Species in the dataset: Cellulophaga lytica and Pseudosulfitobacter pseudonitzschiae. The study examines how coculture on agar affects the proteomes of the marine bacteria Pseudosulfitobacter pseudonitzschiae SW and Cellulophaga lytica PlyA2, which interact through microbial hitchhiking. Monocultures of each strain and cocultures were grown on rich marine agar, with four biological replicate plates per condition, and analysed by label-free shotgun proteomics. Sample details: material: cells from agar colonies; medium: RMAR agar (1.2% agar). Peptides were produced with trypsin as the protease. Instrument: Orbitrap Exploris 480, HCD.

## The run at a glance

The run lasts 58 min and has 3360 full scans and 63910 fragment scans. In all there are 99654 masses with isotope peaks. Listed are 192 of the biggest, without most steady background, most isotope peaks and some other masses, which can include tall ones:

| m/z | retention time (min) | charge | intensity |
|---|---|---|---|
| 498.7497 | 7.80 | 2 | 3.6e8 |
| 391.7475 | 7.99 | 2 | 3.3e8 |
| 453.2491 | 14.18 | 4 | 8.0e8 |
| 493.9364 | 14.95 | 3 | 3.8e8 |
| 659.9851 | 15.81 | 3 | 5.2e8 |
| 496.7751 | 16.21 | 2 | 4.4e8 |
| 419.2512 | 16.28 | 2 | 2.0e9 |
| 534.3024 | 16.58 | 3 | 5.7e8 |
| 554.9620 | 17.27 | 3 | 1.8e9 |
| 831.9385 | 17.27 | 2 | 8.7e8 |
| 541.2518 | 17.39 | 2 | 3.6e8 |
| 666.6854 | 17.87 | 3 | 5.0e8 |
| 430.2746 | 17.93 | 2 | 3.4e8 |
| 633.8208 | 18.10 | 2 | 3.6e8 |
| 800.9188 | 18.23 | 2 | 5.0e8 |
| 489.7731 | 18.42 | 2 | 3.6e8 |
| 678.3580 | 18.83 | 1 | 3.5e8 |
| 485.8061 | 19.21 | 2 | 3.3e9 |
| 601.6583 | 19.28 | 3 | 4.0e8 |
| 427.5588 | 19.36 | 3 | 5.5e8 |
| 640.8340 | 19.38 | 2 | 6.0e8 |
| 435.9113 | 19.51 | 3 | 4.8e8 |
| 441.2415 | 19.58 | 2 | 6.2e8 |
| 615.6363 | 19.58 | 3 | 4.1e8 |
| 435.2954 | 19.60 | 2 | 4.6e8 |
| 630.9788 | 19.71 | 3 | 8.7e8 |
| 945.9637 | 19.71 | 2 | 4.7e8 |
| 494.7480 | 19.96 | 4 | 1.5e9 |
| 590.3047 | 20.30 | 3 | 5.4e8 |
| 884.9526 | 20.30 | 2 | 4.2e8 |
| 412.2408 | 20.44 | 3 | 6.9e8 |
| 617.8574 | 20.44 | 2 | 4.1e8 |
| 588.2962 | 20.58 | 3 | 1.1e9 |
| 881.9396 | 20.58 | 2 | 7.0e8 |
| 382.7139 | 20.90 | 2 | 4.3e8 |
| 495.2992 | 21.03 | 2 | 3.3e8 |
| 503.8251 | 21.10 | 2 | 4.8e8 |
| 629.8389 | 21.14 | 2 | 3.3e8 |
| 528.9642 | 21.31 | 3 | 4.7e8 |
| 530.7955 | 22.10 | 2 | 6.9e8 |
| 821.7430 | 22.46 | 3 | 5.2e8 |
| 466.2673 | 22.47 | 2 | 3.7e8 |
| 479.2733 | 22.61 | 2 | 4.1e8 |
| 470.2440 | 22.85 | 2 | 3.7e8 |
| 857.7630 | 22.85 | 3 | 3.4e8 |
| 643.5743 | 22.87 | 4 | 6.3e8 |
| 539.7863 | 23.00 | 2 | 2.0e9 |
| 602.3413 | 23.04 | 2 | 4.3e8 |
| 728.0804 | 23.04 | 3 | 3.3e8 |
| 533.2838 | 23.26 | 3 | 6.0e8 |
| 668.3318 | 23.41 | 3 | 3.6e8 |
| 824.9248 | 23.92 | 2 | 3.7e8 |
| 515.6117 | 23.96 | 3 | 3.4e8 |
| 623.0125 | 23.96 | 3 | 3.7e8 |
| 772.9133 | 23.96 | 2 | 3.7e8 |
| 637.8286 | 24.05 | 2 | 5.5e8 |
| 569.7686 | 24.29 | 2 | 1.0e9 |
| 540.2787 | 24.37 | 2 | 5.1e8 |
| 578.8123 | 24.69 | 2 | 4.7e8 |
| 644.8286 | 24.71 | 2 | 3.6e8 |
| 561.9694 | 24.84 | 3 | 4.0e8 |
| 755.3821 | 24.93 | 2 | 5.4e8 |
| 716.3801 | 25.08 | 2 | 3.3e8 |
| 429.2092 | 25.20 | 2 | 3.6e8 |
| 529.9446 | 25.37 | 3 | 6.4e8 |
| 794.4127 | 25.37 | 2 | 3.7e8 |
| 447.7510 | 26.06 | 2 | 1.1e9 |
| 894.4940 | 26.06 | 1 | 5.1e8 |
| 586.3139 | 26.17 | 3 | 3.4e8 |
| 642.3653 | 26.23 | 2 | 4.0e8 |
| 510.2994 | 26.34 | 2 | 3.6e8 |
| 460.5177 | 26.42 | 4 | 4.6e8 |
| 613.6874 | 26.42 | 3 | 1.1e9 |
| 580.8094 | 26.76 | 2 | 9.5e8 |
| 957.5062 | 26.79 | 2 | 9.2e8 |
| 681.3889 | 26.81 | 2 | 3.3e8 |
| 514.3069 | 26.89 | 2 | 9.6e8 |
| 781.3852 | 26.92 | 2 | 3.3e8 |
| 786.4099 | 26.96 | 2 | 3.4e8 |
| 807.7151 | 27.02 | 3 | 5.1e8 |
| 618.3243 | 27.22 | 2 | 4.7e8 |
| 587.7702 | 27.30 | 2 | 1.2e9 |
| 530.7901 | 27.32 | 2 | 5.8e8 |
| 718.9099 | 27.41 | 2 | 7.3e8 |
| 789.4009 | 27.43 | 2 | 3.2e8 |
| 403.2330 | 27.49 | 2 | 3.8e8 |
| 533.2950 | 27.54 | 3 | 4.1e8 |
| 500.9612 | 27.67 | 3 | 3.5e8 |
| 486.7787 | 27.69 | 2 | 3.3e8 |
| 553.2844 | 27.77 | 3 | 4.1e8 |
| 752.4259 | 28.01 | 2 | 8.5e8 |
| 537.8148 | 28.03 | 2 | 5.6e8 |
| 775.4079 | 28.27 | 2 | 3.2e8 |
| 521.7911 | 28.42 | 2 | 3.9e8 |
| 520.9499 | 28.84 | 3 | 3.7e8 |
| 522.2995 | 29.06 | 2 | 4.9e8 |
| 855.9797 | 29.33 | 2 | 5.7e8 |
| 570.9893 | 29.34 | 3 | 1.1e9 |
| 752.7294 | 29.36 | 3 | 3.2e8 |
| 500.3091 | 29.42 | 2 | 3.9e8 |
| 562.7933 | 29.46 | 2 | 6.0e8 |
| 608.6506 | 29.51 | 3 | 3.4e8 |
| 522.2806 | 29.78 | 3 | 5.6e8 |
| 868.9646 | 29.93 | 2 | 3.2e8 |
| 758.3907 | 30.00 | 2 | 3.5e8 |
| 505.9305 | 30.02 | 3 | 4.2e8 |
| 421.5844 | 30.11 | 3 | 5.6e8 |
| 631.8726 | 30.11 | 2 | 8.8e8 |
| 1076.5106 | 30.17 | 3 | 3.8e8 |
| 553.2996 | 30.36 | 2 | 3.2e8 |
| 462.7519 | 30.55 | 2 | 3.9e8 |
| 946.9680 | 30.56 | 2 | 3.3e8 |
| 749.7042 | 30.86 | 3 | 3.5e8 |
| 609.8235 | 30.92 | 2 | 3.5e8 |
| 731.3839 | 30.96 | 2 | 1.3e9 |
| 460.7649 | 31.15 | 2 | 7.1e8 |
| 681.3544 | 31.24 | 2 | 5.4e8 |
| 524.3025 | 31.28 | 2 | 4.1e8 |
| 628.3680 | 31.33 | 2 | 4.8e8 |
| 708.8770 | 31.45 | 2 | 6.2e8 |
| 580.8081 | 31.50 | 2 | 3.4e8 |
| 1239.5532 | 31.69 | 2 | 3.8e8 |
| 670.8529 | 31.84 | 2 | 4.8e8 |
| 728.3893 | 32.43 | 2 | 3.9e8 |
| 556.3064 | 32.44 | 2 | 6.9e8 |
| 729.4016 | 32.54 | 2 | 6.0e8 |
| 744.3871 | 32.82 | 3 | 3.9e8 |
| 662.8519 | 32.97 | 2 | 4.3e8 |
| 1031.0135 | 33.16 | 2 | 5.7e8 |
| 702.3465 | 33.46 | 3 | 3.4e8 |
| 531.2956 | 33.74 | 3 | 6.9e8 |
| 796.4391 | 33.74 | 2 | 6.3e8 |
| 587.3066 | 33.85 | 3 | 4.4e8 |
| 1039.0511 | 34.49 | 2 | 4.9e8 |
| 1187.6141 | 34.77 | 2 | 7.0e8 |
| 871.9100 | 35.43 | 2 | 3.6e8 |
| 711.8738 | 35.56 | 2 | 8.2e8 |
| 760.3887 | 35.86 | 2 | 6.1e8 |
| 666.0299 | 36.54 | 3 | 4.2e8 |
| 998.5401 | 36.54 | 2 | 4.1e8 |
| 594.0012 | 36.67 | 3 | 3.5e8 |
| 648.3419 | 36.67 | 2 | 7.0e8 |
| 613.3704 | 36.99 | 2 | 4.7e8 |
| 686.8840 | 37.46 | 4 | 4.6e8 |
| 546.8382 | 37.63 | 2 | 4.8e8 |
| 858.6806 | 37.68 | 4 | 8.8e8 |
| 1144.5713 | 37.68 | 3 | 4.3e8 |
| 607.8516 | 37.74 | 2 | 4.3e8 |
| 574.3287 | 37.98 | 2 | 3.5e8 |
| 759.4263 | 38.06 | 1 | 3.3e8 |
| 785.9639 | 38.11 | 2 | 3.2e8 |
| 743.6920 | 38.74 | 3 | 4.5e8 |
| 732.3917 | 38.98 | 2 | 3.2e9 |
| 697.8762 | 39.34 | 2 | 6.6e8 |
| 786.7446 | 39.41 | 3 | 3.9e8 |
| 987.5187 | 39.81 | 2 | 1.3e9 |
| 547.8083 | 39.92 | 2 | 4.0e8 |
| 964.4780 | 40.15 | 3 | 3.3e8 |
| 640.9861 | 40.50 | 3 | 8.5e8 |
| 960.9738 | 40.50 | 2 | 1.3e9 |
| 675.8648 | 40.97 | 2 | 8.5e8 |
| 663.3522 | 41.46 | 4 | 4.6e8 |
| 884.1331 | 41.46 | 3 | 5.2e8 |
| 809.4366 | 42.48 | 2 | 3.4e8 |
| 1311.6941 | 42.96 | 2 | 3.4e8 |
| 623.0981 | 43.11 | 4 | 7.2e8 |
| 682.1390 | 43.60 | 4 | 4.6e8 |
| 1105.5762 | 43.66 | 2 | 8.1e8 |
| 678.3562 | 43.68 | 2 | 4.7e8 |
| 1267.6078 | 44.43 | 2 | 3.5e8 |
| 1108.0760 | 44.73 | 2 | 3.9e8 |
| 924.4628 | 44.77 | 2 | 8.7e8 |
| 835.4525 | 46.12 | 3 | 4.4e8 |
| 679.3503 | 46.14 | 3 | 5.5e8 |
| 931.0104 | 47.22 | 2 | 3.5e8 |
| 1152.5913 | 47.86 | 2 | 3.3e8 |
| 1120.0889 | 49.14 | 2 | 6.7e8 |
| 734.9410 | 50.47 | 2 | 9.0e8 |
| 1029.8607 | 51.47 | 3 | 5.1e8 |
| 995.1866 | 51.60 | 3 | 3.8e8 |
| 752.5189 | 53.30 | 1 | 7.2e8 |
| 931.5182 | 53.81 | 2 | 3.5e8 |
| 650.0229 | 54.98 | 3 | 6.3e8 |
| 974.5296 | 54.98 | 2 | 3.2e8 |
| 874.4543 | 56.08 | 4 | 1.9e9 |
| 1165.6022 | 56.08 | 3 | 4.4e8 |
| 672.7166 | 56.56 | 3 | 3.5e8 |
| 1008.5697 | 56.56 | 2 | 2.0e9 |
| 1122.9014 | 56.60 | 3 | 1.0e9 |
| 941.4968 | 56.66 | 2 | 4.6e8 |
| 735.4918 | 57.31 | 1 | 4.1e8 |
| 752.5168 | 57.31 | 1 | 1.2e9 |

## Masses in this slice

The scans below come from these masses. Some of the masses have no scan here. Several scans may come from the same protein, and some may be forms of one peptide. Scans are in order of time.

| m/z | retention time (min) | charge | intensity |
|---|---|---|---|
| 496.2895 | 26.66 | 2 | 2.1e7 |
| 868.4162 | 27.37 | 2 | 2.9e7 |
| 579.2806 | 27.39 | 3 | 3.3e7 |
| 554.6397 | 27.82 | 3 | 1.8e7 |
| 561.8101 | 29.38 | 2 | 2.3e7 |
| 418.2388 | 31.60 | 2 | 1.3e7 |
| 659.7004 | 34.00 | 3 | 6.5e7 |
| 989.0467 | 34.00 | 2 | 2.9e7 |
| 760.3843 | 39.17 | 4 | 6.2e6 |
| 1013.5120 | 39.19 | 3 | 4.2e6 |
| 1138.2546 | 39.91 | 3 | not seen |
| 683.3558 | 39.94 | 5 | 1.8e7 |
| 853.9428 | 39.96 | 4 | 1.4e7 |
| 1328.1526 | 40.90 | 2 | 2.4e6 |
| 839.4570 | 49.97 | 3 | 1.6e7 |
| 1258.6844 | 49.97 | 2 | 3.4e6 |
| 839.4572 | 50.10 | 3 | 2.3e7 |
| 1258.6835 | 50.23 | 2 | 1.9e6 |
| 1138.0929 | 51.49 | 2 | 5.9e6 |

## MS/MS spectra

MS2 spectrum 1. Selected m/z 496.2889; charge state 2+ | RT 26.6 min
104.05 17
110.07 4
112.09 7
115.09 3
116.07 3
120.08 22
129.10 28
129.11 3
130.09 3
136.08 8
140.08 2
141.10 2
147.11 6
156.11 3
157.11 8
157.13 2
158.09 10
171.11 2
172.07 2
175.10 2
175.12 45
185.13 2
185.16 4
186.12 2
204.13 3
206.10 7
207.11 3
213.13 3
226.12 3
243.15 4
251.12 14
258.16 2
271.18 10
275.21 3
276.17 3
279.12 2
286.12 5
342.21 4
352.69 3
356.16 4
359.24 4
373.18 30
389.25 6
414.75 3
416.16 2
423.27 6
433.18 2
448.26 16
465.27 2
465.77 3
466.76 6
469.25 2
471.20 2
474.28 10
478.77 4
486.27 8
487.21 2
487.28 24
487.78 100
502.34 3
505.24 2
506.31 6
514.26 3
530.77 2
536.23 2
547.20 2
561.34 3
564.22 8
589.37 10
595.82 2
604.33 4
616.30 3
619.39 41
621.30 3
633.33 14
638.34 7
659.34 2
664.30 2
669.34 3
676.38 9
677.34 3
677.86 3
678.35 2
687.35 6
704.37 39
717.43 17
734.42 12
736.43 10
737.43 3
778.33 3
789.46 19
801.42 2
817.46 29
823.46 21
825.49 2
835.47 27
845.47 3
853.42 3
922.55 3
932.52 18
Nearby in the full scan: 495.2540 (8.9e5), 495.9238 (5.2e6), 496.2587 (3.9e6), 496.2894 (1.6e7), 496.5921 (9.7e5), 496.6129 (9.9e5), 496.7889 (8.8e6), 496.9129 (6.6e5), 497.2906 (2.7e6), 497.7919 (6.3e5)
Likeliest peptide: RTDLFALR
Confidence: 99%
Annotated peaks: 112.09 is Imm-R-NH3, 120.08 is Imm-F, 129.11 is a1, 157.11 is y1-H2O, 157.13 is internal AL-CO, 158.09 is y1-NH3, 175.12 is y1, 185.13 is internal AL, 258.16 is b2, 271.18 is y2-NH3, 342.21 is y3-NH3, 352.69 is b6++, 356.16 is b3-NH3, 359.24 is y3, 373.18 is b3, 469.25 is b4-NH3, 486.27 is b4, 487.28 is precursor-H2O++, 487.78 is precursor-NH3++, 506.31 is y4, 616.30 is b5-NH3, 619.39 is y5, 633.33 is b5, 676.38 is a6, 687.35 is b6-NH3, 704.37 is b6, 734.42 is y6, 789.46 is a7, 817.46 is b7, 835.47 is y7

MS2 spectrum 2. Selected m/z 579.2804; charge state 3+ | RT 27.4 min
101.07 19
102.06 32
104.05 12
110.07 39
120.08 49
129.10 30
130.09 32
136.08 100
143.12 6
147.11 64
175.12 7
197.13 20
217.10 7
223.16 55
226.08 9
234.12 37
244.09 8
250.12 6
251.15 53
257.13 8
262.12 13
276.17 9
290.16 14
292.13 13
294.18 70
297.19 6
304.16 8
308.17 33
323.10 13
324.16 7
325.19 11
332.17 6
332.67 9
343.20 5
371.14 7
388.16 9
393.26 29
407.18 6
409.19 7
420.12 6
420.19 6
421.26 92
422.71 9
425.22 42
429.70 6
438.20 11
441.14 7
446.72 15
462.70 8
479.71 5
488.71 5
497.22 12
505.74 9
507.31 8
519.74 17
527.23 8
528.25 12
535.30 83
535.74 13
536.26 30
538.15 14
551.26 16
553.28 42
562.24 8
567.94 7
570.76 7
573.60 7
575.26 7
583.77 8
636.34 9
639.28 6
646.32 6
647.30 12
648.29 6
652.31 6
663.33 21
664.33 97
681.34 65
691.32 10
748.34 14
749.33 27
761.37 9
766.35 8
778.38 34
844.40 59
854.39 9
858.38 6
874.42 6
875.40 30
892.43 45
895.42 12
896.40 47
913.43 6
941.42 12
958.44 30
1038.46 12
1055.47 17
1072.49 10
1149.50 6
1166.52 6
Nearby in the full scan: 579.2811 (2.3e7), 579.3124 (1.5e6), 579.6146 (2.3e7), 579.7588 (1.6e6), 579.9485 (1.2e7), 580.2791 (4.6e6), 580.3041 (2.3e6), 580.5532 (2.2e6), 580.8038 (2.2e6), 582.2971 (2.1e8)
Likeliest peptide: HIGINENNYQQMFK
Confidence: 99%
Annotated peaks: 101.07 is Imm-Q, 102.06 is Imm-E, 104.05 is Imm-M, 110.07 is Imm-H, 120.08 is Imm-F, 129.10 is y1-H2O, 130.09 is y1-NH3, 136.08 is Imm-Y, 147.11 is y1, 223.16 is a2, 226.08 is internal NE-H2O, 244.09 is internal NE, 251.15 is b2, 257.13 is internal QQ, 276.17 is y2-H2O, 290.16 is b3-H2O, 292.13 is internal YQ, 294.18 is y2, 308.17 is b3, 324.16 is b6-NH3++, 332.67 is b6++, 388.16 is internal QQM, 393.26 is a4, 407.18 is internal QMF, 420.19 is internal YQQ, 421.26 is b4, 422.71 is y6++, 425.22 is y3, 438.20 is b8-NH3++, 446.72 is b8++, 507.31 is a5, 519.74 is b9-NH3++, 528.25 is b9++, 535.30 is b5, 553.28 is y4, 573.60 is precursor-NH3+++, 583.77 is b10-NH3++, 647.30 is b11-H2O++, 681.34 is y5, 778.38 is b7, 844.40 is y6, 874.42 is b8-H2O, 875.40 is b8-NH3, 892.43 is b8, 941.42 is y7-NH3, 958.44 is y7, 1038.46 is b9-NH3, 1072.49 is y8, 1166.52 is b10-NH3

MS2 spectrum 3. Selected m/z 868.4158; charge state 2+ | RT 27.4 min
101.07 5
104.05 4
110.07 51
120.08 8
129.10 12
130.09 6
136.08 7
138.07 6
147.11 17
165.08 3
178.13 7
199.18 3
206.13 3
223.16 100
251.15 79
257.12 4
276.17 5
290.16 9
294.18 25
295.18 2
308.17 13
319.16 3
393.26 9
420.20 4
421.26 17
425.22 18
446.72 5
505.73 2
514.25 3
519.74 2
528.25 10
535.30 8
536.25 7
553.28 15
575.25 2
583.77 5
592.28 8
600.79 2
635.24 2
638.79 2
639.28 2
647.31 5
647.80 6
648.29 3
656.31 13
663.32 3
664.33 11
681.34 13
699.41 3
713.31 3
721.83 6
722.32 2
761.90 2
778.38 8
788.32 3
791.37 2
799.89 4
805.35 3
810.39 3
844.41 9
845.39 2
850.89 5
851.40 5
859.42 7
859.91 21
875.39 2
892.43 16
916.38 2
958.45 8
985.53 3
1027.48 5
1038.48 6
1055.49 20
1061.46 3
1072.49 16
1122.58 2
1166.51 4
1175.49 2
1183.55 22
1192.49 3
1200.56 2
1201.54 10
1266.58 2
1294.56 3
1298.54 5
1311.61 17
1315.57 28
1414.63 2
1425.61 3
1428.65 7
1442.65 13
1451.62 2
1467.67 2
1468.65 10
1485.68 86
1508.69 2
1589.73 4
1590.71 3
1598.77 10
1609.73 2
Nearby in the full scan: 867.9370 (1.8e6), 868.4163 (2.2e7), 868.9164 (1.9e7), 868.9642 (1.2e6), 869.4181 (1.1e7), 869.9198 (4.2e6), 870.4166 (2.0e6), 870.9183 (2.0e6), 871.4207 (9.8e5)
Same neutral mass as scan 2, in a different charge state and at about the same time. Recurring here: that scan's y1, y2, y3, y4, y5, y6, y7 and y8.
Likeliest peptide: HIGINENNYQQMFK
Confidence: 99%
Annotated peaks: 101.07 is Imm-Q, 104.05 is Imm-M, 110.07 is Imm-H, 120.08 is Imm-F, 129.10 is y1-H2O, 130.09 is y1-NH3, 136.08 is Imm-Y, 147.11 is y1, 223.16 is a2, 251.15 is b2, 257.12 is internal QQ, 276.17 is y2-H2O, 290.16 is b3-H2O, 294.18 is y2, 308.17 is b3, 393.26 is a4, 421.26 is b4, 425.22 is y3, 446.72 is b8++, 519.74 is b9-NH3++, 528.25 is b9++, 535.30 is b5, 536.25 is y4-NH3, 553.28 is y4, 583.77 is b10-NH3++, 592.28 is b10++, 647.31 is b6-NH3, 647.80 is b11-NH3++, 656.31 is b11++, 681.34 is y5, 721.83 is b12++, 778.38 is b7, 791.37 is y13-NH3++, 799.89 is y13++, 844.41 is y6, 859.42 is precursor-H2O++, 859.91 is precursor-NH3++, 875.39 is b8-NH3, 892.43 is b8, 958.45 is y7, 1055.49 is b9, 1072.49 is y8, 1183.55 is b10, 1201.54 is y9, 1298.54 is y10-NH3, 1311.61 is b11, 1315.57 is y10, 1428.65 is y11, 1442.65 is b12, 1467.67 is y12-H2O, 1468.65 is y12-NH3, 1485.68 is y12, 1589.73 is b13, 1598.77 is y13

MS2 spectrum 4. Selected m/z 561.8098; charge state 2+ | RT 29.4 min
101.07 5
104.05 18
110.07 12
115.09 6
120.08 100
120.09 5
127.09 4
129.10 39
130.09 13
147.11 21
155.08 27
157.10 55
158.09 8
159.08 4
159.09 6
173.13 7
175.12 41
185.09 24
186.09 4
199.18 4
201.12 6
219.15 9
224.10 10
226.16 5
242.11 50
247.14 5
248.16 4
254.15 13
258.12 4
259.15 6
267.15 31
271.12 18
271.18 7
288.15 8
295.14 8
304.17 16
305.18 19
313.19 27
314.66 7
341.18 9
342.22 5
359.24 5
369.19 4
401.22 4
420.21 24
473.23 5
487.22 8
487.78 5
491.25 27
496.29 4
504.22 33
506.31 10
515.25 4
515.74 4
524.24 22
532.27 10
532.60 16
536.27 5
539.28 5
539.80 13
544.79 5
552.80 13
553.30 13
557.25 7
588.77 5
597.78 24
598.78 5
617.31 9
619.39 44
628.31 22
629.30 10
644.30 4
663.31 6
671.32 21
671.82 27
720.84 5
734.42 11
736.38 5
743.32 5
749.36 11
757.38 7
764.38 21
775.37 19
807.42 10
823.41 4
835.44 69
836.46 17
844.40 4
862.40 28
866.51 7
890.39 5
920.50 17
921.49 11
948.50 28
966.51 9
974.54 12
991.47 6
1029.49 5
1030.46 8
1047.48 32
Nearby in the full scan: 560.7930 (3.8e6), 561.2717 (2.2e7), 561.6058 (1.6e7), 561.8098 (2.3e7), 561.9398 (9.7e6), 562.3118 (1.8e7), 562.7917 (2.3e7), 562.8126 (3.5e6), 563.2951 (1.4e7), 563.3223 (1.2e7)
Compared with scan 1, the neutral mass is about 131.04 Da heavier. The peaks in common include that scan's y1, y3, y4, y5 and y6. Shifted by that mass: that scan's b3 to 504.22 (b4 here), b4 to 617.31 (b5 here), b5 to 764.38 (b6 here), b7 to 948.50 (b8 here).
Likeliest peptide: MRTDLFALR
Confidence: 99%
Annotated peaks: 104.05 is Imm-M, 120.08 is Imm-F, 158.09 is y1-NH3, 175.12 is y1, 271.12 is b2-NH3, 271.18 is y2-NH3, 288.15 is b2, 342.22 is y3-NH3, 359.24 is y3, 487.78 is y8-NH3++, 496.29 is y8++, 504.22 is b4, 506.31 is y4, 552.80 is precursor-H2O++, 553.30 is precursor-NH3++, 617.31 is b5, 619.39 is y5, 734.42 is y6, 736.38 is a6, 764.38 is b6, 920.50 is a8, 948.50 is b8, 974.54 is y8-NH3

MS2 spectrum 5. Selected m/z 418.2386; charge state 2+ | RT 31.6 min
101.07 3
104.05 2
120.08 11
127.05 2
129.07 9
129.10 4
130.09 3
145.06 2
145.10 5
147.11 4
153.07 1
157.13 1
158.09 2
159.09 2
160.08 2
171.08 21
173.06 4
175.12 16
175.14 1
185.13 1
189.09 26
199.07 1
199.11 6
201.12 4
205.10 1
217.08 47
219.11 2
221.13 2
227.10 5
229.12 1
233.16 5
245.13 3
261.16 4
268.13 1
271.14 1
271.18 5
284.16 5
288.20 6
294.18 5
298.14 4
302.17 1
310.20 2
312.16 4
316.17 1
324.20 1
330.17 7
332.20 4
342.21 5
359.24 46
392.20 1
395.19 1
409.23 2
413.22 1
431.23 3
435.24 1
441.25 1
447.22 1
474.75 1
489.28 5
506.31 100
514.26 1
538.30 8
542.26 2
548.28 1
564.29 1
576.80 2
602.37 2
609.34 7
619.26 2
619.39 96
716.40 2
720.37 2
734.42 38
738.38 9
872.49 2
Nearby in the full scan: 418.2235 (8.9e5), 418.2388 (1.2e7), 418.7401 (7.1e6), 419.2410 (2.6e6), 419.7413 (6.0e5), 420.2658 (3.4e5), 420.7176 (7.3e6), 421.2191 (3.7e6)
Against scan 1, the neutral mass is about 156.10 Da lighter. Recurring here: that scan's y1, y3, y4, y5 and y6. Shifted by that mass: that scan's b3 to 217.08 (b2 here), b4 to 330.17 (b3 here).
Likeliest peptide: TDLFALR
Confidence: 99%
Annotated peaks: 120.08 is Imm-F, 157.13 is internal AL-CO, 158.09 is y1-NH3, 175.12 is y1, 185.13 is internal AL, 189.09 is a2, 199.07 is b2-H2O, 201.12 is internal DL-CO, 217.08 is b2, 219.11 is internal FA, 229.12 is internal DL, 233.16 is internal LF-CO, 261.16 is internal LF, 271.18 is y2-NH3, 288.20 is y2, 302.17 is a3, 310.20 is y5++, 312.16 is b3-H2O, 330.17 is b3, 332.20 is internal LFA, 342.21 is y3-NH3, 359.24 is y3, 409.23 is precursor-H2O++, 447.22 is internal DLFA, 489.28 is y4-NH3, 506.31 is y4, 602.37 is y5-NH3, 619.39 is y5, 716.40 is y6-H2O, 734.42 is y6

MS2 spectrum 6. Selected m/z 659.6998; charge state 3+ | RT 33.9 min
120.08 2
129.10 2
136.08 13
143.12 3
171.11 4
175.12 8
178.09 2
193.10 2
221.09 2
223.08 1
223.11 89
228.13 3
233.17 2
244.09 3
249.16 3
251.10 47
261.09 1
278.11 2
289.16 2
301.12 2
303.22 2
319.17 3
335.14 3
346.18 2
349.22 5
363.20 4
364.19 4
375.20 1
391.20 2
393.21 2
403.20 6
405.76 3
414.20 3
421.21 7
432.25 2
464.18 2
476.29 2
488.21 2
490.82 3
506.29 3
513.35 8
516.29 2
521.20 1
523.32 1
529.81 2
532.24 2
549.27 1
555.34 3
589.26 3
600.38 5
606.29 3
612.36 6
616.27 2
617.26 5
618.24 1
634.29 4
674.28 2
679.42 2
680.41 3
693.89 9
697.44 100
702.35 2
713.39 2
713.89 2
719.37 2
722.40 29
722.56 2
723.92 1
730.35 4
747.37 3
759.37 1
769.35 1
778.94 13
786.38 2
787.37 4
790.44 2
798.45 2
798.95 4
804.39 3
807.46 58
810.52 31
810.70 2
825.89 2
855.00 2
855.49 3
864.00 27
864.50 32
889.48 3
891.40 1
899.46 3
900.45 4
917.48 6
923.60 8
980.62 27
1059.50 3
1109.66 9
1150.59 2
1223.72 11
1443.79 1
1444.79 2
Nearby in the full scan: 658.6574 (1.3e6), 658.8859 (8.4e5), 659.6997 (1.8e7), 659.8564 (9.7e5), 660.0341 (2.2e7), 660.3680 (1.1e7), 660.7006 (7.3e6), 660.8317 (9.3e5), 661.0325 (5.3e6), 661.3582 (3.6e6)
Likeliest peptide: SYIGLGYNEGLLPSPIKR
Confidence: 99%
Annotated peaks: 136.08 is Imm-Y, 143.12 is internal IG-CO, 171.11 is internal IG, 175.12 is y1, 193.10 is internal GY-CO, 221.09 is internal GY, 223.11 is a2, 228.13 is internal GLG, 244.09 is internal NE, 251.10 is b2, 278.11 is internal YN, 301.12 is internal NEG, 303.22 is y2, 335.14 is internal GYN, 346.18 is b3-H2O, 349.22 is y6++, 364.19 is b3, 391.20 is internal GLGY, 393.21 is a4, 403.20 is b4-H2O, 405.76 is y7++, 414.20 is internal NEGL, 421.21 is b4, 464.18 is internal GYNE, 490.82 is y9++, 513.35 is y4, 516.29 is b5-H2O, 523.32 is internal PSPIK, 555.34 is y10++, 600.38 is y5, 612.36 is y11++, 679.42 is y6-H2O, 680.41 is y6-NH3, 693.89 is y12++, 697.44 is y6, 713.39 is y13-H2O++, 713.89 is y13-NH3++, 722.40 is y13++, 778.94 is y14++, 798.45 is y15-H2O++, 798.95 is y15-NH3++, 807.46 is y15++, 810.52 is y7, 855.00 is y16-H2O++, 855.49 is y16-NH3++, 864.00 is y16++, 864.50 is y16++ M+1, 923.60 is y8, 980.62 is y9, 1109.66 is y10, 1223.72 is y11, 1443.79 is y13, 1444.79 is y13 M+1

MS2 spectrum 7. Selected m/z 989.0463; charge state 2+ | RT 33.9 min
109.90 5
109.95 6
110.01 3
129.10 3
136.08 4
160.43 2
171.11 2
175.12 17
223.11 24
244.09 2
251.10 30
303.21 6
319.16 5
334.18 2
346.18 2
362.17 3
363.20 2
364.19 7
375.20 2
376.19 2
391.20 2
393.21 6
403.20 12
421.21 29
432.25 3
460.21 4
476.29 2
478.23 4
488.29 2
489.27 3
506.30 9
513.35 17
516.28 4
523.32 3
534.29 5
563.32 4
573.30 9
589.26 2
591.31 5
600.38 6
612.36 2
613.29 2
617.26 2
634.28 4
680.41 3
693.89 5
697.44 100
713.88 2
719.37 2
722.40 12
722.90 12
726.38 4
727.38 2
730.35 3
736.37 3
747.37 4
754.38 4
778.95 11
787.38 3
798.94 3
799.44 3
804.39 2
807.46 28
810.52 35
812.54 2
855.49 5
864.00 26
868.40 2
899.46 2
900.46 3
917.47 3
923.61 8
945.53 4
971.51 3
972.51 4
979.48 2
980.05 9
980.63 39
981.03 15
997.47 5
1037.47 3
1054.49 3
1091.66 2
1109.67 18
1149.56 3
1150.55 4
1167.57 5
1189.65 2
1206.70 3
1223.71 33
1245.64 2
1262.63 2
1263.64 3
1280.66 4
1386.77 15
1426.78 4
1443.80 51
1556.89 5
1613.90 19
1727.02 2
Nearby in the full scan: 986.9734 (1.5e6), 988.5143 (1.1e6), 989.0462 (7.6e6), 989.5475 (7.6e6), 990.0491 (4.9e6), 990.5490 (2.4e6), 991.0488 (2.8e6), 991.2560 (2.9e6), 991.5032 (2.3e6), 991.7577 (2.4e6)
Same neutral mass as scan 6, in a different charge state and at about the same time. The peaks in common include that scan's y11, y11++, y12++, y13, y13++, y14++, y15++ and y16++.
Likeliest peptide: SYIGLGYNEGLLPSPIKR
Confidence: 99%
Annotated peaks: 136.08 is Imm-Y, 171.11 is internal IG, 175.12 is y1, 223.11 is a2, 244.09 is internal NE, 251.10 is b2, 303.21 is y2, 334.18 is internal YIG, 346.18 is b3-H2O, 364.19 is b3, 391.20 is internal GLGY, 393.21 is a4, 403.20 is b4-H2O, 421.21 is b4, 506.30 is a5, 513.35 is y4, 516.28 is b5-H2O, 523.32 is internal PSPIK, 534.29 is b5, 563.32 is a6, 573.30 is b6-H2O, 591.31 is b6, 600.38 is y5, 612.36 is y11++, 680.41 is y6-NH3, 693.89 is y12++, 697.44 is y6, 722.40 is y13++, 722.90 is y13++ M+1, 726.38 is a7, 736.37 is b7-H2O, 754.38 is b7, 778.95 is y14++, 798.94 is y15-NH3++, 799.44 is y15-NH3++ M+1, 807.46 is y15++, 810.52 is y7, 855.49 is y16-NH3++, 864.00 is y16++, 923.61 is y8, 945.53 is y17++, 980.05 is precursor-H2O++, 980.63 is y9, 997.47 is b9, 1037.47 is b10-NH3, 1054.49 is b10, 1091.66 is y10-H2O, 1109.67 is y10, 1149.56 is b11-H2O, 1150.55 is b11-NH3, 1167.57 is b11, 1223.71 is y11, 1280.66 is b12, 1386.77 is y12, 1426.78 is y13-NH3, 1443.80 is y13, 1556.89 is y14, 1613.90 is y15

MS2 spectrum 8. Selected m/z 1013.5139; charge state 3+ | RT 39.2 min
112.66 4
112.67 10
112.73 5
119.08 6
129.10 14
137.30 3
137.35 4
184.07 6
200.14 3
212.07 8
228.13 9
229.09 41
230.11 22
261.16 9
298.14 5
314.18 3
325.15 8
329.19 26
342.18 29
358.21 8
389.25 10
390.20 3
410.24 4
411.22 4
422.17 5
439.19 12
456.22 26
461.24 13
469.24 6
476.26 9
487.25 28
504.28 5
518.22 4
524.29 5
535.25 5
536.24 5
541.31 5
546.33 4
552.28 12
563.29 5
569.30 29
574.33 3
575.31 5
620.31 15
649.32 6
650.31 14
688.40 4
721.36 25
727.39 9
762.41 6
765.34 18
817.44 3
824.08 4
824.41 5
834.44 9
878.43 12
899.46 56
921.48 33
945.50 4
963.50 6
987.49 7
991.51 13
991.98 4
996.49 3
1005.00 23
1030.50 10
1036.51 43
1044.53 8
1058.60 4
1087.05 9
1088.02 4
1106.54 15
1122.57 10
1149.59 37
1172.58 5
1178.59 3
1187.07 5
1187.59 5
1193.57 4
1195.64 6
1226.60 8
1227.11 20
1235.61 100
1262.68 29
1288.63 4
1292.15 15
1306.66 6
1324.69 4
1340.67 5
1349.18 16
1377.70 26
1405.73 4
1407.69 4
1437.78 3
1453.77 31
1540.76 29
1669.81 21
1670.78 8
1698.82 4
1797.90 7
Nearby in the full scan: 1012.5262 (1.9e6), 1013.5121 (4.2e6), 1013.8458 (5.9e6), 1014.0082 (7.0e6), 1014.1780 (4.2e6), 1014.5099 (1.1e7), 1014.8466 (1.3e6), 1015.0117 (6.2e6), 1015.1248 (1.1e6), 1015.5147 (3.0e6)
Likeliest peptide: NNLNLPEALSENEYLEHLQELADKNK
Confidence: 99%
Annotated peaks: 129.10 is y1-H2O, 212.07 is b2-NH3, 229.09 is b2, 261.16 is y2, 298.14 is internal PEA, 314.18 is a3, 325.15 is b3-NH3, 342.18 is b3, 389.25 is y3, 439.19 is b4-NH3, 456.22 is b4, 487.25 is y4-NH3, 504.28 is y4, 541.31 is a5, 552.28 is b5-NH3, 569.30 is b5, 575.31 is y5, 688.40 is y6, 817.44 is y7, 945.50 is y8, 1030.50 is y17++, 1058.60 is y9, 1087.05 is y18++, 1122.57 is y19++, 1178.59 is b11-NH3, 1187.07 is y20++, 1195.64 is y10, 1226.60 is y21-H2O++, 1227.11 is y21-NH3++, 1235.61 is y21++, 1292.15 is y22++, 1306.66 is y11-H2O, 1324.69 is y11, 1340.67 is y23-NH3++, 1349.18 is y23++, 1405.73 is y24++, 1437.78 is y12

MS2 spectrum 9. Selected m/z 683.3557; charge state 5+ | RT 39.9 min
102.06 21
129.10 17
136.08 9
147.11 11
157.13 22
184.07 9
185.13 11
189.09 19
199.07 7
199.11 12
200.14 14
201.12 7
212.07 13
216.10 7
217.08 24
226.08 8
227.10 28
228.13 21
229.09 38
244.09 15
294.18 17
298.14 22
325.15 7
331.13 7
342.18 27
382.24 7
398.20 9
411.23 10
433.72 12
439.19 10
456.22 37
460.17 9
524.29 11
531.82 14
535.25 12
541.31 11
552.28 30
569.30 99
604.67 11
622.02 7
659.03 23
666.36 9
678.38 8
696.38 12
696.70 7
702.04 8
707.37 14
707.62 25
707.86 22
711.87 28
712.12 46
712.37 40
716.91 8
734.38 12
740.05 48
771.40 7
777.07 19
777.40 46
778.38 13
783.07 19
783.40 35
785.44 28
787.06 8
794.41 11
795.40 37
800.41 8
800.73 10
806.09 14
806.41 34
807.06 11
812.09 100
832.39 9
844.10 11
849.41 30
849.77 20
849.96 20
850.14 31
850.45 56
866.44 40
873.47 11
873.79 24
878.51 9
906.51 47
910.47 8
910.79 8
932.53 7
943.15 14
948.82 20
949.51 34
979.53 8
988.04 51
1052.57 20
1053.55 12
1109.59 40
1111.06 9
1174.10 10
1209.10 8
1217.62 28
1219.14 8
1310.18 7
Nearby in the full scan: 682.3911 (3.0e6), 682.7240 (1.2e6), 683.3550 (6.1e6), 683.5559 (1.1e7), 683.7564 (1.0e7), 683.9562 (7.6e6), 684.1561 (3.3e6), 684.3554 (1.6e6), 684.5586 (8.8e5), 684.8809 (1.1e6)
Against scan 8, the neutral mass is about 374.22 Da heavier. Recurring here: scan 8's b2, b3, b4 and b5. Moved by the same mass, divided by the ion's charge: scan 8's y4 to 878.51 (y7 here), y17++ to 1217.62 (y20++ here).
Likeliest peptide: NNLNLPEALSENEYLEHLQELADKNKVFK
Confidence: 99%
Annotated peaks: 102.06 is Imm-E, 129.10 is y1-H2O, 136.08 is Imm-Y, 147.11 is y1, 157.13 is internal AL-CO, 185.13 is internal AL, 189.09 is internal SE-CO, 199.07 is internal SE-H2O, 199.11 is internal PE-CO, 200.14 is internal NL-CO, 201.12 is internal LS, 212.07 is b2-NH3, 216.10 is internal EN-CO, 217.08 is internal SE, 226.08 is internal EN-H2O, 227.10 is internal PE, 228.13 is internal NL, 229.09 is b2, 244.09 is internal EN, 294.18 is y2, 298.14 is internal PEA, 325.15 is b3-NH3, 331.13 is internal SEN, 342.18 is b3, 382.24 is y6++, 411.23 is internal LPEA, 439.19 is b4-NH3, 456.22 is b4, 460.17 is internal SENE, 531.82 is y9++, 541.31 is a5, 552.28 is b5-NH3, 569.30 is b5, 604.67 is y15+++, 659.03 is y16+++, 666.36 is b6, 702.04 is y17+++, 716.91 is y12++, 740.05 is y18+++, 777.40 is b7-H2O, 778.38 is b7-NH3, 783.07 is y19+++, 783.40 is y19+++ M+1, 785.44 is y13++, 795.40 is b7, 812.09 is y20+++, 849.41 is b8-NH3, 849.77 is y21+++, 849.96 is y14++, 866.44 is b8, 878.51 is y7, 906.51 is y15++, 932.53 is y8-NH3, 948.82 is y24+++, 979.53 is b9, 988.04 is y16++, 1052.57 is y17++, 1109.59 is y18++, 1174.10 is y19++, 1209.10 is y20-NH3++, 1217.62 is y20++

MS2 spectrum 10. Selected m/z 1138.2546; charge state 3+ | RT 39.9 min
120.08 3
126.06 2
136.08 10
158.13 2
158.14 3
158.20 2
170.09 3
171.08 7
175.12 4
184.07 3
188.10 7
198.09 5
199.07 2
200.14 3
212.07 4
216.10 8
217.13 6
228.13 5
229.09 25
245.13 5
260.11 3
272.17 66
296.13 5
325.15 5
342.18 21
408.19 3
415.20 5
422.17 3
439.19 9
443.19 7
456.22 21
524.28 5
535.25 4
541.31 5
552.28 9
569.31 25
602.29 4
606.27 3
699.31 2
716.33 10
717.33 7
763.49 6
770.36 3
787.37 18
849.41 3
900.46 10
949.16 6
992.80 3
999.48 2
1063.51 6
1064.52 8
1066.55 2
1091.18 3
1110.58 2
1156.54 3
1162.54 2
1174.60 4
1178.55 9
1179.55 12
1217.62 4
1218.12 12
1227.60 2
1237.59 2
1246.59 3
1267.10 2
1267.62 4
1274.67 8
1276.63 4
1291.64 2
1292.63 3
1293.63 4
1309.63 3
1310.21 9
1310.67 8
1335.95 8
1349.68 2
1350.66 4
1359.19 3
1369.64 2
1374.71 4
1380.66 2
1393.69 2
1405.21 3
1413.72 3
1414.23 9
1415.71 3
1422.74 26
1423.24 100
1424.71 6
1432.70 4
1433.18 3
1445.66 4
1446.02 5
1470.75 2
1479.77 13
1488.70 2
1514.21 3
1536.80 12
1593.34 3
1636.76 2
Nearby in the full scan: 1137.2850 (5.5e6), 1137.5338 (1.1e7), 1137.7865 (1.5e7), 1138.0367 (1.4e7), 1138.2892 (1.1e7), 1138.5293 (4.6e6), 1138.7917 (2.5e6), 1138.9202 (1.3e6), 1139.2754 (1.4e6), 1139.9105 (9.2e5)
The same neutral mass as scan 9, at another charge and at about the same time. Recurring here: that scan's b2, b3, b4, b5 and y20++.
Likeliest peptide: NNLNLPEALSENEYLEHLQELADKNKVFK
Confidence: 90%
Annotated peaks: 120.08 is Imm-F, 136.08 is Imm-Y, 212.07 is b2-NH3, 229.09 is b2, 325.15 is b3-NH3, 342.18 is b3, 439.19 is b4-NH3, 456.22 is b4, 541.31 is a5, 552.28 is b5-NH3, 569.31 is b5, 763.49 is y6, 849.41 is b8-NH3, 1066.55 is b10, 1217.62 is y20++, 1291.64 is b12-H2O, 1292.63 is b12-H2O M+1, 1293.63 is b12-H2O M+2, 1309.63 is b12, 1413.72 is y24-H2O++, 1422.74 is y24++, 1470.75 is y25-NH3++

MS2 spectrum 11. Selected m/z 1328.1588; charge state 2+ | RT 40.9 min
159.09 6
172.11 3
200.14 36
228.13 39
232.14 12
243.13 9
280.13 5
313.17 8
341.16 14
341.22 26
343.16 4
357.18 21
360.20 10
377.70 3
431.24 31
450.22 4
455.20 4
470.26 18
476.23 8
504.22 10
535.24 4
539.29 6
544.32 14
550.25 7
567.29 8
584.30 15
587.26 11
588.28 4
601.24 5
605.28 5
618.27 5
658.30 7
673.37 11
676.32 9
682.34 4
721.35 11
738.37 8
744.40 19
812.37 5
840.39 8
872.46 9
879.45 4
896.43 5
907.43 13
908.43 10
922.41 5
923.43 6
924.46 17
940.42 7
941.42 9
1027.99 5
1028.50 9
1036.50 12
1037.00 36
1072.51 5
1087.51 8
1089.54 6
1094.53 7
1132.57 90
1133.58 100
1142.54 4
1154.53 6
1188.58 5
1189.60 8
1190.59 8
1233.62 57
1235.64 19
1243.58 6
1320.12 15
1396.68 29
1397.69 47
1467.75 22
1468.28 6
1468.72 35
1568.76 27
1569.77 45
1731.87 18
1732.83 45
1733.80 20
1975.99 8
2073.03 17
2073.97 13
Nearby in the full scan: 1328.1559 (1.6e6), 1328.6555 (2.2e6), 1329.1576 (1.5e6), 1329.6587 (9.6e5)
Likeliest peptide: NILENPGWYTAYTPYQAEIAQGR
Confidence: 90%
Annotated peaks: 159.09 is Imm-W, 200.14 is a2, 228.13 is b2, 232.14 is y2, 243.13 is internal LE, 341.16 is internal PGW, 341.22 is b3, 357.18 is internal LEN, 360.20 is y3, 431.24 is y4, 470.26 is b4, 504.22 is internal PGWY, 544.32 is y5, 567.29 is b5-NH3, 584.30 is b5, 673.37 is y6, 721.35 is b7-NH3, 738.37 is b7, 744.40 is y7, 872.46 is y8, 907.43 is b8-NH3, 924.46 is b8, 1027.99 is y18-NH3++, 1028.50 is y18-NH3++ M+1, 1036.50 is y18++, 1087.51 is b9, 1132.57 is y10, 1133.58 is y10 M+1, 1188.58 is b10, 1233.62 is y11, 1396.68 is y12, 1467.75 is y13, 1568.76 is y14, 1569.77 is y14 M+1

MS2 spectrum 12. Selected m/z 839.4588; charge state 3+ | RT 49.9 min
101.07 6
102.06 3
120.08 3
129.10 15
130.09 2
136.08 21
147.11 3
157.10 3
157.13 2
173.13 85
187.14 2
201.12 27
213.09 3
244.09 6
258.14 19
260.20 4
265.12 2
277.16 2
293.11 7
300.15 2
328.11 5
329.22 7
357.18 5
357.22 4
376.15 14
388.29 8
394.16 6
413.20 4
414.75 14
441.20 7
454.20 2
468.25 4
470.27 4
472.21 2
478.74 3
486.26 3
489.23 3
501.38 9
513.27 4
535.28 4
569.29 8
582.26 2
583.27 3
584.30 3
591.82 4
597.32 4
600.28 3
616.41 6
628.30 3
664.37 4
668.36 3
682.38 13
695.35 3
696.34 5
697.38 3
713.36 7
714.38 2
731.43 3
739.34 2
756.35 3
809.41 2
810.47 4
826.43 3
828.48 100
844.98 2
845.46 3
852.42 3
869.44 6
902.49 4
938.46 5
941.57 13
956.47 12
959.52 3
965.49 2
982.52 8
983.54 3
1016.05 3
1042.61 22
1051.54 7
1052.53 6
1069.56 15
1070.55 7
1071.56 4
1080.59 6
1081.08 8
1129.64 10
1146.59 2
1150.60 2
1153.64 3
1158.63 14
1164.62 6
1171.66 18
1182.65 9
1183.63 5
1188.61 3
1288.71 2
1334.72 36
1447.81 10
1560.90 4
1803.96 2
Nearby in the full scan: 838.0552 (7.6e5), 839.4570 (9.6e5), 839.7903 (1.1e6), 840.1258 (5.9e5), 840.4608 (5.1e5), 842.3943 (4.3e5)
Likeliest peptide: TVGVENLDQLIYETIPDDIKLK
Confidence: 99%
Annotated peaks: 101.07 is Imm-Q, 102.06 is Imm-E, 129.10 is y1-H2O, 130.09 is y1-NH3, 136.08 is Imm-Y, 147.11 is y1, 157.10 is internal VG, 173.13 is a2, 201.12 is b2, 213.09 is internal PD, 244.09 is internal EN, 258.14 is b3, 260.20 is y2, 265.12 is internal YE-CO, 277.16 is internal IY, 293.11 is internal YE, 328.11 is internal PDD, 329.22 is a4, 357.18 is internal ENL, 357.22 is b4, 376.15 is internal YET-H2O, 388.29 is y3, 394.16 is internal YET, 414.75 is y7++, 441.20 is internal IPDD, 468.25 is b5-H2O, 470.27 is internal LDQL, 486.26 is b5, 501.38 is y4, 569.29 is internal PDDIK, 583.27 is b6-NH3, 616.41 is y5, 682.38 is internal PDDIKL, 731.43 is y6, 810.47 is y7-H2O, 828.48 is y7, 844.98 is y14++, 902.49 is y15++, 938.46 is b9-H2O, 941.57 is y8, 956.47 is b9, 1016.05 is y17++, 1042.61 is y9, 1051.54 is b10-H2O, 1052.53 is b10-NH3, 1069.56 is b10, 1071.56 is y18-H2O++, 1080.59 is y18++, 1153.64 is y10-H2O, 1158.63 is y20++, 1164.62 is b11-H2O, 1171.66 is y10, 1182.65 is b11, 1334.72 is y11, 1447.81 is y12, 1560.90 is y13, 1803.96 is y15

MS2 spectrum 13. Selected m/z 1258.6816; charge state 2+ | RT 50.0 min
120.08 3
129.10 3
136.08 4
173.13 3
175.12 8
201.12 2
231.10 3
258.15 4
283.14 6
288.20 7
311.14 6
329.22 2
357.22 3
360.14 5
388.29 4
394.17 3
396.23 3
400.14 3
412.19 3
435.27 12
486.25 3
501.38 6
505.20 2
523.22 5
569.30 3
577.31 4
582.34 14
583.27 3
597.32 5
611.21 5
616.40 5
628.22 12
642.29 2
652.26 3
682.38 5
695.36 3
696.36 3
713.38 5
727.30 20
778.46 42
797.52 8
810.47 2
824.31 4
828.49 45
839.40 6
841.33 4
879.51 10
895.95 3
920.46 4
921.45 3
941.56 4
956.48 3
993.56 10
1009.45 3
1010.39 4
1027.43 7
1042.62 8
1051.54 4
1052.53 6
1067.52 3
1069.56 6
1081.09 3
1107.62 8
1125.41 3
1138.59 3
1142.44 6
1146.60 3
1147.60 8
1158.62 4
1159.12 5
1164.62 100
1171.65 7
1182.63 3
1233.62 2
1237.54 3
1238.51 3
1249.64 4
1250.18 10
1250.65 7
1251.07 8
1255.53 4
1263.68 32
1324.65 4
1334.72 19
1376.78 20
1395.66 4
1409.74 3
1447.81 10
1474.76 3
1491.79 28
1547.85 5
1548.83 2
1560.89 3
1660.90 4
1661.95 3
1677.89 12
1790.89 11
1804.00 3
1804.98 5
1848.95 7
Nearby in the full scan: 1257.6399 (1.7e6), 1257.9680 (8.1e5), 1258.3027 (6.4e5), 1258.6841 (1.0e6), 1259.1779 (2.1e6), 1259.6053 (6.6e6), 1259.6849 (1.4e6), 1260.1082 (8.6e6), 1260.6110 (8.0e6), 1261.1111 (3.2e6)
The same neutral mass as scan 12, in a different charge state and at about the same time. Shared peaks include that scan's y8, y9, y10, y11, y12, y13, y15 and y20++.
Likeliest peptide: TVGVENLDQLIYETIPDDIKLK
Confidence: 99%
Annotated peaks: 129.10 is y1-H2O, 136.08 is Imm-Y, 173.13 is a2, 201.12 is b2, 258.15 is b3, 329.22 is a4, 357.22 is b4, 388.29 is y3, 486.25 is b5, 501.38 is y4, 583.27 is b6-NH3, 616.40 is y5, 682.38 is internal PDDIKL, 695.36 is b7-H2O, 696.36 is b7-NH3, 713.38 is b7, 810.47 is y7-H2O, 828.49 is y7, 941.56 is y8, 956.48 is b9, 1042.62 is y9, 1051.54 is b10-H2O, 1052.53 is b10-NH3, 1069.56 is b10, 1158.62 is y20++, 1159.12 is y20++ M+1, 1164.62 is b11-H2O, 1171.65 is y10, 1182.63 is b11, 1250.18 is precursor-NH3++, 1334.72 is y11, 1447.81 is y12, 1474.76 is b13, 1560.89 is y13, 1804.00 is y15
Probably mixed in: FYTEEGNWDLVGNNTPVFFLR [z=2] - 175.12 is y1, 288.20 is y2, 311.14 is b2, 412.19 is b3, 435.27 is y3, 582.34 is y4, 778.46 is y6, 841.33 is b7, 879.51 is y7, 993.56 is y8, 1142.44 is b9, 1255.53 is b10, 1263.68 is y11, 1376.78 is y12, 1677.89 is y14, 1848.95 is y16

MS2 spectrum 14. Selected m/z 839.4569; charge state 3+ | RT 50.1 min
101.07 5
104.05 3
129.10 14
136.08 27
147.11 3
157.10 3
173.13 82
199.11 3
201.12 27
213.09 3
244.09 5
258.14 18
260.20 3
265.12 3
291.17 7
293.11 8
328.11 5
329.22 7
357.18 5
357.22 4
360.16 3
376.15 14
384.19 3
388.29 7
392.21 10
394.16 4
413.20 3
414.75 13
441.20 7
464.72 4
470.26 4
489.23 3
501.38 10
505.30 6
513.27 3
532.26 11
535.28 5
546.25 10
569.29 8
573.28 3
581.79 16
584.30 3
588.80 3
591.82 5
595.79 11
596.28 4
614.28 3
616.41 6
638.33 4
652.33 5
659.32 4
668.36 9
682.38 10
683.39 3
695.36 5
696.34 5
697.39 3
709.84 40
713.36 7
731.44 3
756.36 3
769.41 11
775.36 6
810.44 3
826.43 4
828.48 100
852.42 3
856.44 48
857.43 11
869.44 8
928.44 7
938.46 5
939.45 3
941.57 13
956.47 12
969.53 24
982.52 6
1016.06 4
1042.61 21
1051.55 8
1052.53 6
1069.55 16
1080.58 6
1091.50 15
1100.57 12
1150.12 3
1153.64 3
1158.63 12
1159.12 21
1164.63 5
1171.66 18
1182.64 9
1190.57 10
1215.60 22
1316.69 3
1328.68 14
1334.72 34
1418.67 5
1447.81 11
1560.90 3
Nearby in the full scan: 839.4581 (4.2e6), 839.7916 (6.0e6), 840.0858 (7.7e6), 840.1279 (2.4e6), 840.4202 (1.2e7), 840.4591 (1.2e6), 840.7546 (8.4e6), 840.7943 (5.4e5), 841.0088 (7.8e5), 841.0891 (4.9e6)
The same neutral mass as scan 13, in a different charge state and at about the same time. The peaks in common include scan 13's y7, y8, y9, y10, y11, y12, y13 and y20++.
Likeliest peptide: TVGVENLDQLIYETIPDDIKLK
Confidence: 99%
Annotated peaks: 101.07 is Imm-Q, 129.10 is y1-H2O, 136.08 is Imm-Y, 147.11 is y1, 157.10 is internal VG, 173.13 is a2, 201.12 is b2, 213.09 is internal PD, 244.09 is internal EN, 258.14 is b3, 260.20 is y2, 265.12 is internal YE-CO, 293.11 is internal YE, 328.11 is internal PDD, 329.22 is a4, 357.18 is internal ENL, 357.22 is b4, 376.15 is internal YET-H2O, 388.29 is y3, 394.16 is internal YET, 414.75 is y7++, 441.20 is internal IPDD, 501.38 is y4, 569.29 is internal PDDIK, 616.41 is y5, 682.38 is internal PDDIKL, 731.44 is y6, 828.48 is y7, 938.46 is b9-H2O, 939.45 is b9-NH3, 941.57 is y8, 956.47 is b9, 1016.06 is y17++, 1042.61 is y9, 1051.55 is b10-H2O, 1052.53 is b10-NH3, 1069.55 is b10, 1080.58 is y18++, 1150.12 is y20-NH3++, 1153.64 is y10-H2O, 1158.63 is y20++, 1159.12 is y20++ M+1, 1164.63 is b11-H2O, 1171.66 is y10, 1182.64 is b11, 1328.68 is b12-NH3, 1334.72 is y11, 1447.81 is y12, 1560.90 is y13
Probably mixed in: TPANTEKDAYVLDMISTYLTSGK [z=3] - 199.11 is b2, 291.17 is y3, 384.19 is b4, 392.21 is y4, 505.30 is y5, 614.28 is b6, 668.36 is y6, 769.41 is y7, 856.44 is y8, 928.44 is b9, 969.53 is y9, 1091.50 is b10, 1100.57 is y10, 1190.57 is b11, 1215.60 is y11, 1418.67 is b13

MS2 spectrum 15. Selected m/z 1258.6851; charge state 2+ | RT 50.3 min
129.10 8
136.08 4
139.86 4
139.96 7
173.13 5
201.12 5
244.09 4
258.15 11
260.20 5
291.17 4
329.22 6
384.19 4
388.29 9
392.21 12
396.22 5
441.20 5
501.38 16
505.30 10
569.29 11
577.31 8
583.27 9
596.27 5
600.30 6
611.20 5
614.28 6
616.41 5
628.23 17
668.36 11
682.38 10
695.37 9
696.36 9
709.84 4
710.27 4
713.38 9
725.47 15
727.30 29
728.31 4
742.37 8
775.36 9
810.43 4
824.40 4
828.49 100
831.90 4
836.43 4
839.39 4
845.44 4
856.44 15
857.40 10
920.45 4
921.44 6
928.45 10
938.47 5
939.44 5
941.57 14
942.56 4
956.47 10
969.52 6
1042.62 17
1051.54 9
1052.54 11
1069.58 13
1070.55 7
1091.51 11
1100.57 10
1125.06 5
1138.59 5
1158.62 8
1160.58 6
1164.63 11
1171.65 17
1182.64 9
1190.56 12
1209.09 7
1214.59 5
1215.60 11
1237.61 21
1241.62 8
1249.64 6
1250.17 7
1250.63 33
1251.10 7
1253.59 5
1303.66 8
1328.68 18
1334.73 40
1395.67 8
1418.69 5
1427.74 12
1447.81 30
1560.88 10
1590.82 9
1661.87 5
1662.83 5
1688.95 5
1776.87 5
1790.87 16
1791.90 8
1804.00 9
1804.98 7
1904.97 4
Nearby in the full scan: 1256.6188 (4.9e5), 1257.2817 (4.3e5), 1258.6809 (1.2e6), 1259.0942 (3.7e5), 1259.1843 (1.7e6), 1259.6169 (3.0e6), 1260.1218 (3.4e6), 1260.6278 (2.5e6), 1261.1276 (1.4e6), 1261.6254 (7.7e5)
Same neutral mass as scan 12, at another charge and at about the same time. Shared peaks include scan 12's y8, y9, y10, y11, y12, y13, y15 and y20++.
Likeliest peptide: TVGVENLDQLIYETIPDDIKLK
Confidence: 99%
Annotated peaks: 129.10 is y1-H2O, 136.08 is Imm-Y, 173.13 is a2, 201.12 is b2, 244.09 is internal EN, 258.15 is b3, 260.20 is y2, 388.29 is y3, 441.20 is internal IPDD, 501.38 is y4, 569.29 is internal PDDIK, 583.27 is b6-NH3, 600.30 is b6, 616.41 is y5, 682.38 is internal PDDIKL, 695.37 is b7-H2O, 696.36 is b7-NH3, 713.38 is b7, 828.49 is y7, 939.44 is b9-NH3, 941.57 is y8, 956.47 is b9, 1042.62 is y9, 1051.54 is b10-H2O, 1052.54 is b10-NH3, 1158.62 is y20++, 1164.63 is b11-H2O, 1171.65 is y10, 1182.64 is b11, 1250.17 is precursor-NH3++, 1328.68 is b12-NH3, 1334.73 is y11, 1447.81 is y12, 1560.88 is y13, 1688.95 is y14, 1804.00 is y15
Probably mixed in: TPANTEKDAYVLDMISTYLTSGK [z=2] - 291.17 is y3, 384.19 is b4, 392.21 is y4, 505.30 is y5, 614.28 is b6, 668.36 is y6, 742.37 is b7, 856.44 is y8, 857.40 is b8, 1100.57 is y10, 1215.60 is y11, 1303.66 is b12, 1418.69 is b13, 1427.74 is y13, 1590.82 is y14, 1776.87 is y16, 1904.97 is y17

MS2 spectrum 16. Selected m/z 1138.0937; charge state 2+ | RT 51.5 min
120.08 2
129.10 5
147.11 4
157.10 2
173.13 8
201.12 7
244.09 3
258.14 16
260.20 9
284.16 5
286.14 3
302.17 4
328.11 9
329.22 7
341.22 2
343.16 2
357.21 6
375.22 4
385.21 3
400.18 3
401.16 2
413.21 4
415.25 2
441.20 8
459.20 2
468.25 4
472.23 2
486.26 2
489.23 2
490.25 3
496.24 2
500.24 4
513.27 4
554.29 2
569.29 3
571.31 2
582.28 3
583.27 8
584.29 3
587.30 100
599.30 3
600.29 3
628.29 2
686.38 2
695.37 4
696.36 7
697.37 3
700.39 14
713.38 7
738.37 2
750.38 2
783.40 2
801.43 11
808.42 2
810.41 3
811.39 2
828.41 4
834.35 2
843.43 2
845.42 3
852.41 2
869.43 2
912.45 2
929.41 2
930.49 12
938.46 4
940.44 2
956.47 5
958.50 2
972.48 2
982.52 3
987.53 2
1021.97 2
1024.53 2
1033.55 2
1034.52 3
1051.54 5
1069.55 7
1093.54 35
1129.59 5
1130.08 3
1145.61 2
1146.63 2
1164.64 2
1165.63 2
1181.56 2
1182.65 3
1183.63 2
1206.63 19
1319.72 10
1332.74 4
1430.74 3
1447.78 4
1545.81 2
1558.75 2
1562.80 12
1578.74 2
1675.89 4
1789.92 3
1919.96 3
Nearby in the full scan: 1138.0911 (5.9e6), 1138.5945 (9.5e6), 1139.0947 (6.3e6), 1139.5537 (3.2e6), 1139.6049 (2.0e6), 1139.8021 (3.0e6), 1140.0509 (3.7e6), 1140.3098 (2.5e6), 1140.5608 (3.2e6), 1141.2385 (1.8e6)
Relative to scan 13, this peptide measures about 241.18 Da lighter. Shared peaks include that scan's b2, b3, b4, b5, b7, b9, b10 and b11. Moved by the same mass: scan 13's y3 to 147.11 (y1 here), y4 to 260.20 (y2 here), y5 to 375.22 (y3 here), y7 to 587.30 (y5 here), y8 to 700.39 (y6 here).
Likeliest peptide: TVGVENLDQLIYETIPDDIK
Confidence: 99%
Annotated peaks: 129.10 is y1-H2O, 147.11 is y1, 157.10 is internal VG, 173.13 is a2, 201.12 is b2, 244.09 is internal EN, 258.14 is b3, 260.20 is y2, 286.14 is internal GVE, 328.11 is internal PDD, 329.22 is a4, 343.16 is internal VEN, 357.21 is b4, 375.22 is y3, 385.21 is internal VGVE, 400.18 is internal GVEN, 441.20 is internal IPDD, 468.25 is b5-H2O, 472.23 is y4-H2O, 486.26 is b5, 490.25 is y4, 569.29 is y5-H2O, 582.28 is b6-H2O, 583.27 is b6-NH3, 587.30 is y5, 600.29 is b6, 695.37 is b7-H2O, 696.36 is b7-NH3, 700.39 is y6, 713.38 is b7, 801.43 is y7, 810.41 is b8-H2O, 811.39 is b8-NH3, 828.41 is b8, 912.45 is y8-H2O, 930.49 is y8, 938.46 is b9-H2O, 956.47 is b9, 1051.54 is b10-H2O, 1069.55 is b10, 1093.54 is y9, 1129.59 is precursor-NH3++, 1164.64 is b11-H2O, 1165.63 is b11-NH3, 1182.65 is b11, 1206.63 is y10, 1319.72 is y11, 1430.74 is y12-NH3, 1447.78 is y12, 1558.75 is b14-NH3, 1562.80 is y13, 1675.89 is y14, 1789.92 is y15

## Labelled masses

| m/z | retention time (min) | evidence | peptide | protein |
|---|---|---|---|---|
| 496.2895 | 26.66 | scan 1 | RTDLFALR | gcvP |
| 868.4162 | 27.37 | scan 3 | HIGINENNYQQMFK | gcvP |
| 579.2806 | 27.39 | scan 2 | HIGINENNYQQMFK | gcvP |
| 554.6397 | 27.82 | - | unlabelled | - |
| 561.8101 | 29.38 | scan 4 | MRTDLFALR | gcvP |
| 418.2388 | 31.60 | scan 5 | TDLFALR | gcvP |
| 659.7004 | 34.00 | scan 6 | SYIGLGYNEGLLPSPIKR | gcvP |
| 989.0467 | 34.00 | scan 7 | SYIGLGYNEGLLPSPIKR | gcvP |
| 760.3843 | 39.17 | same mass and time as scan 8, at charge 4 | NNLNLPEALSENEYLEHLQELADKNK | gcvP |
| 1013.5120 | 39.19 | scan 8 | NNLNLPEALSENEYLEHLQELADKNK | gcvP |
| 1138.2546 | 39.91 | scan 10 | NNLNLPEALSENEYLEHLQELADKNKVFK | gcvP |
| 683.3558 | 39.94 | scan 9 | NNLNLPEALSENEYLEHLQELADKNKVFK | gcvP |
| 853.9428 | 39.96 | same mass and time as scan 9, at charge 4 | NNLNLPEALSENEYLEHLQELADKNKVFK | gcvP |
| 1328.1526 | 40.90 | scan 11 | NILENPGWYTAYTPYQAEIAQGR | gcvP |
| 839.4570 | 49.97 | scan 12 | TVGVENLDQLIYETIPDDIKLK | gcvP |
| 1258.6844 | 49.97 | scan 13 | TVGVENLDQLIYETIPDDIKLK | gcvP |
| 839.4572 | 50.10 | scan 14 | TVGVENLDQLIYETIPDDIKLK | gcvP |
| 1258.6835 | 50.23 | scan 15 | TVGVENLDQLIYETIPDDIKLK | gcvP |
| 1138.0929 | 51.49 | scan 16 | TVGVENLDQLIYETIPDDIK | gcvP |

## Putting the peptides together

- Scans 1, 2, 3, 4, 5, 6, 7, 8, 9, 10, 11, 12, 13, 14, 15 and 16: 10 peptides of Glycine dehydrogenase (decarboxylating) (gcvP, F0RED0). These scans cover residues 1-115 of its 950 residues.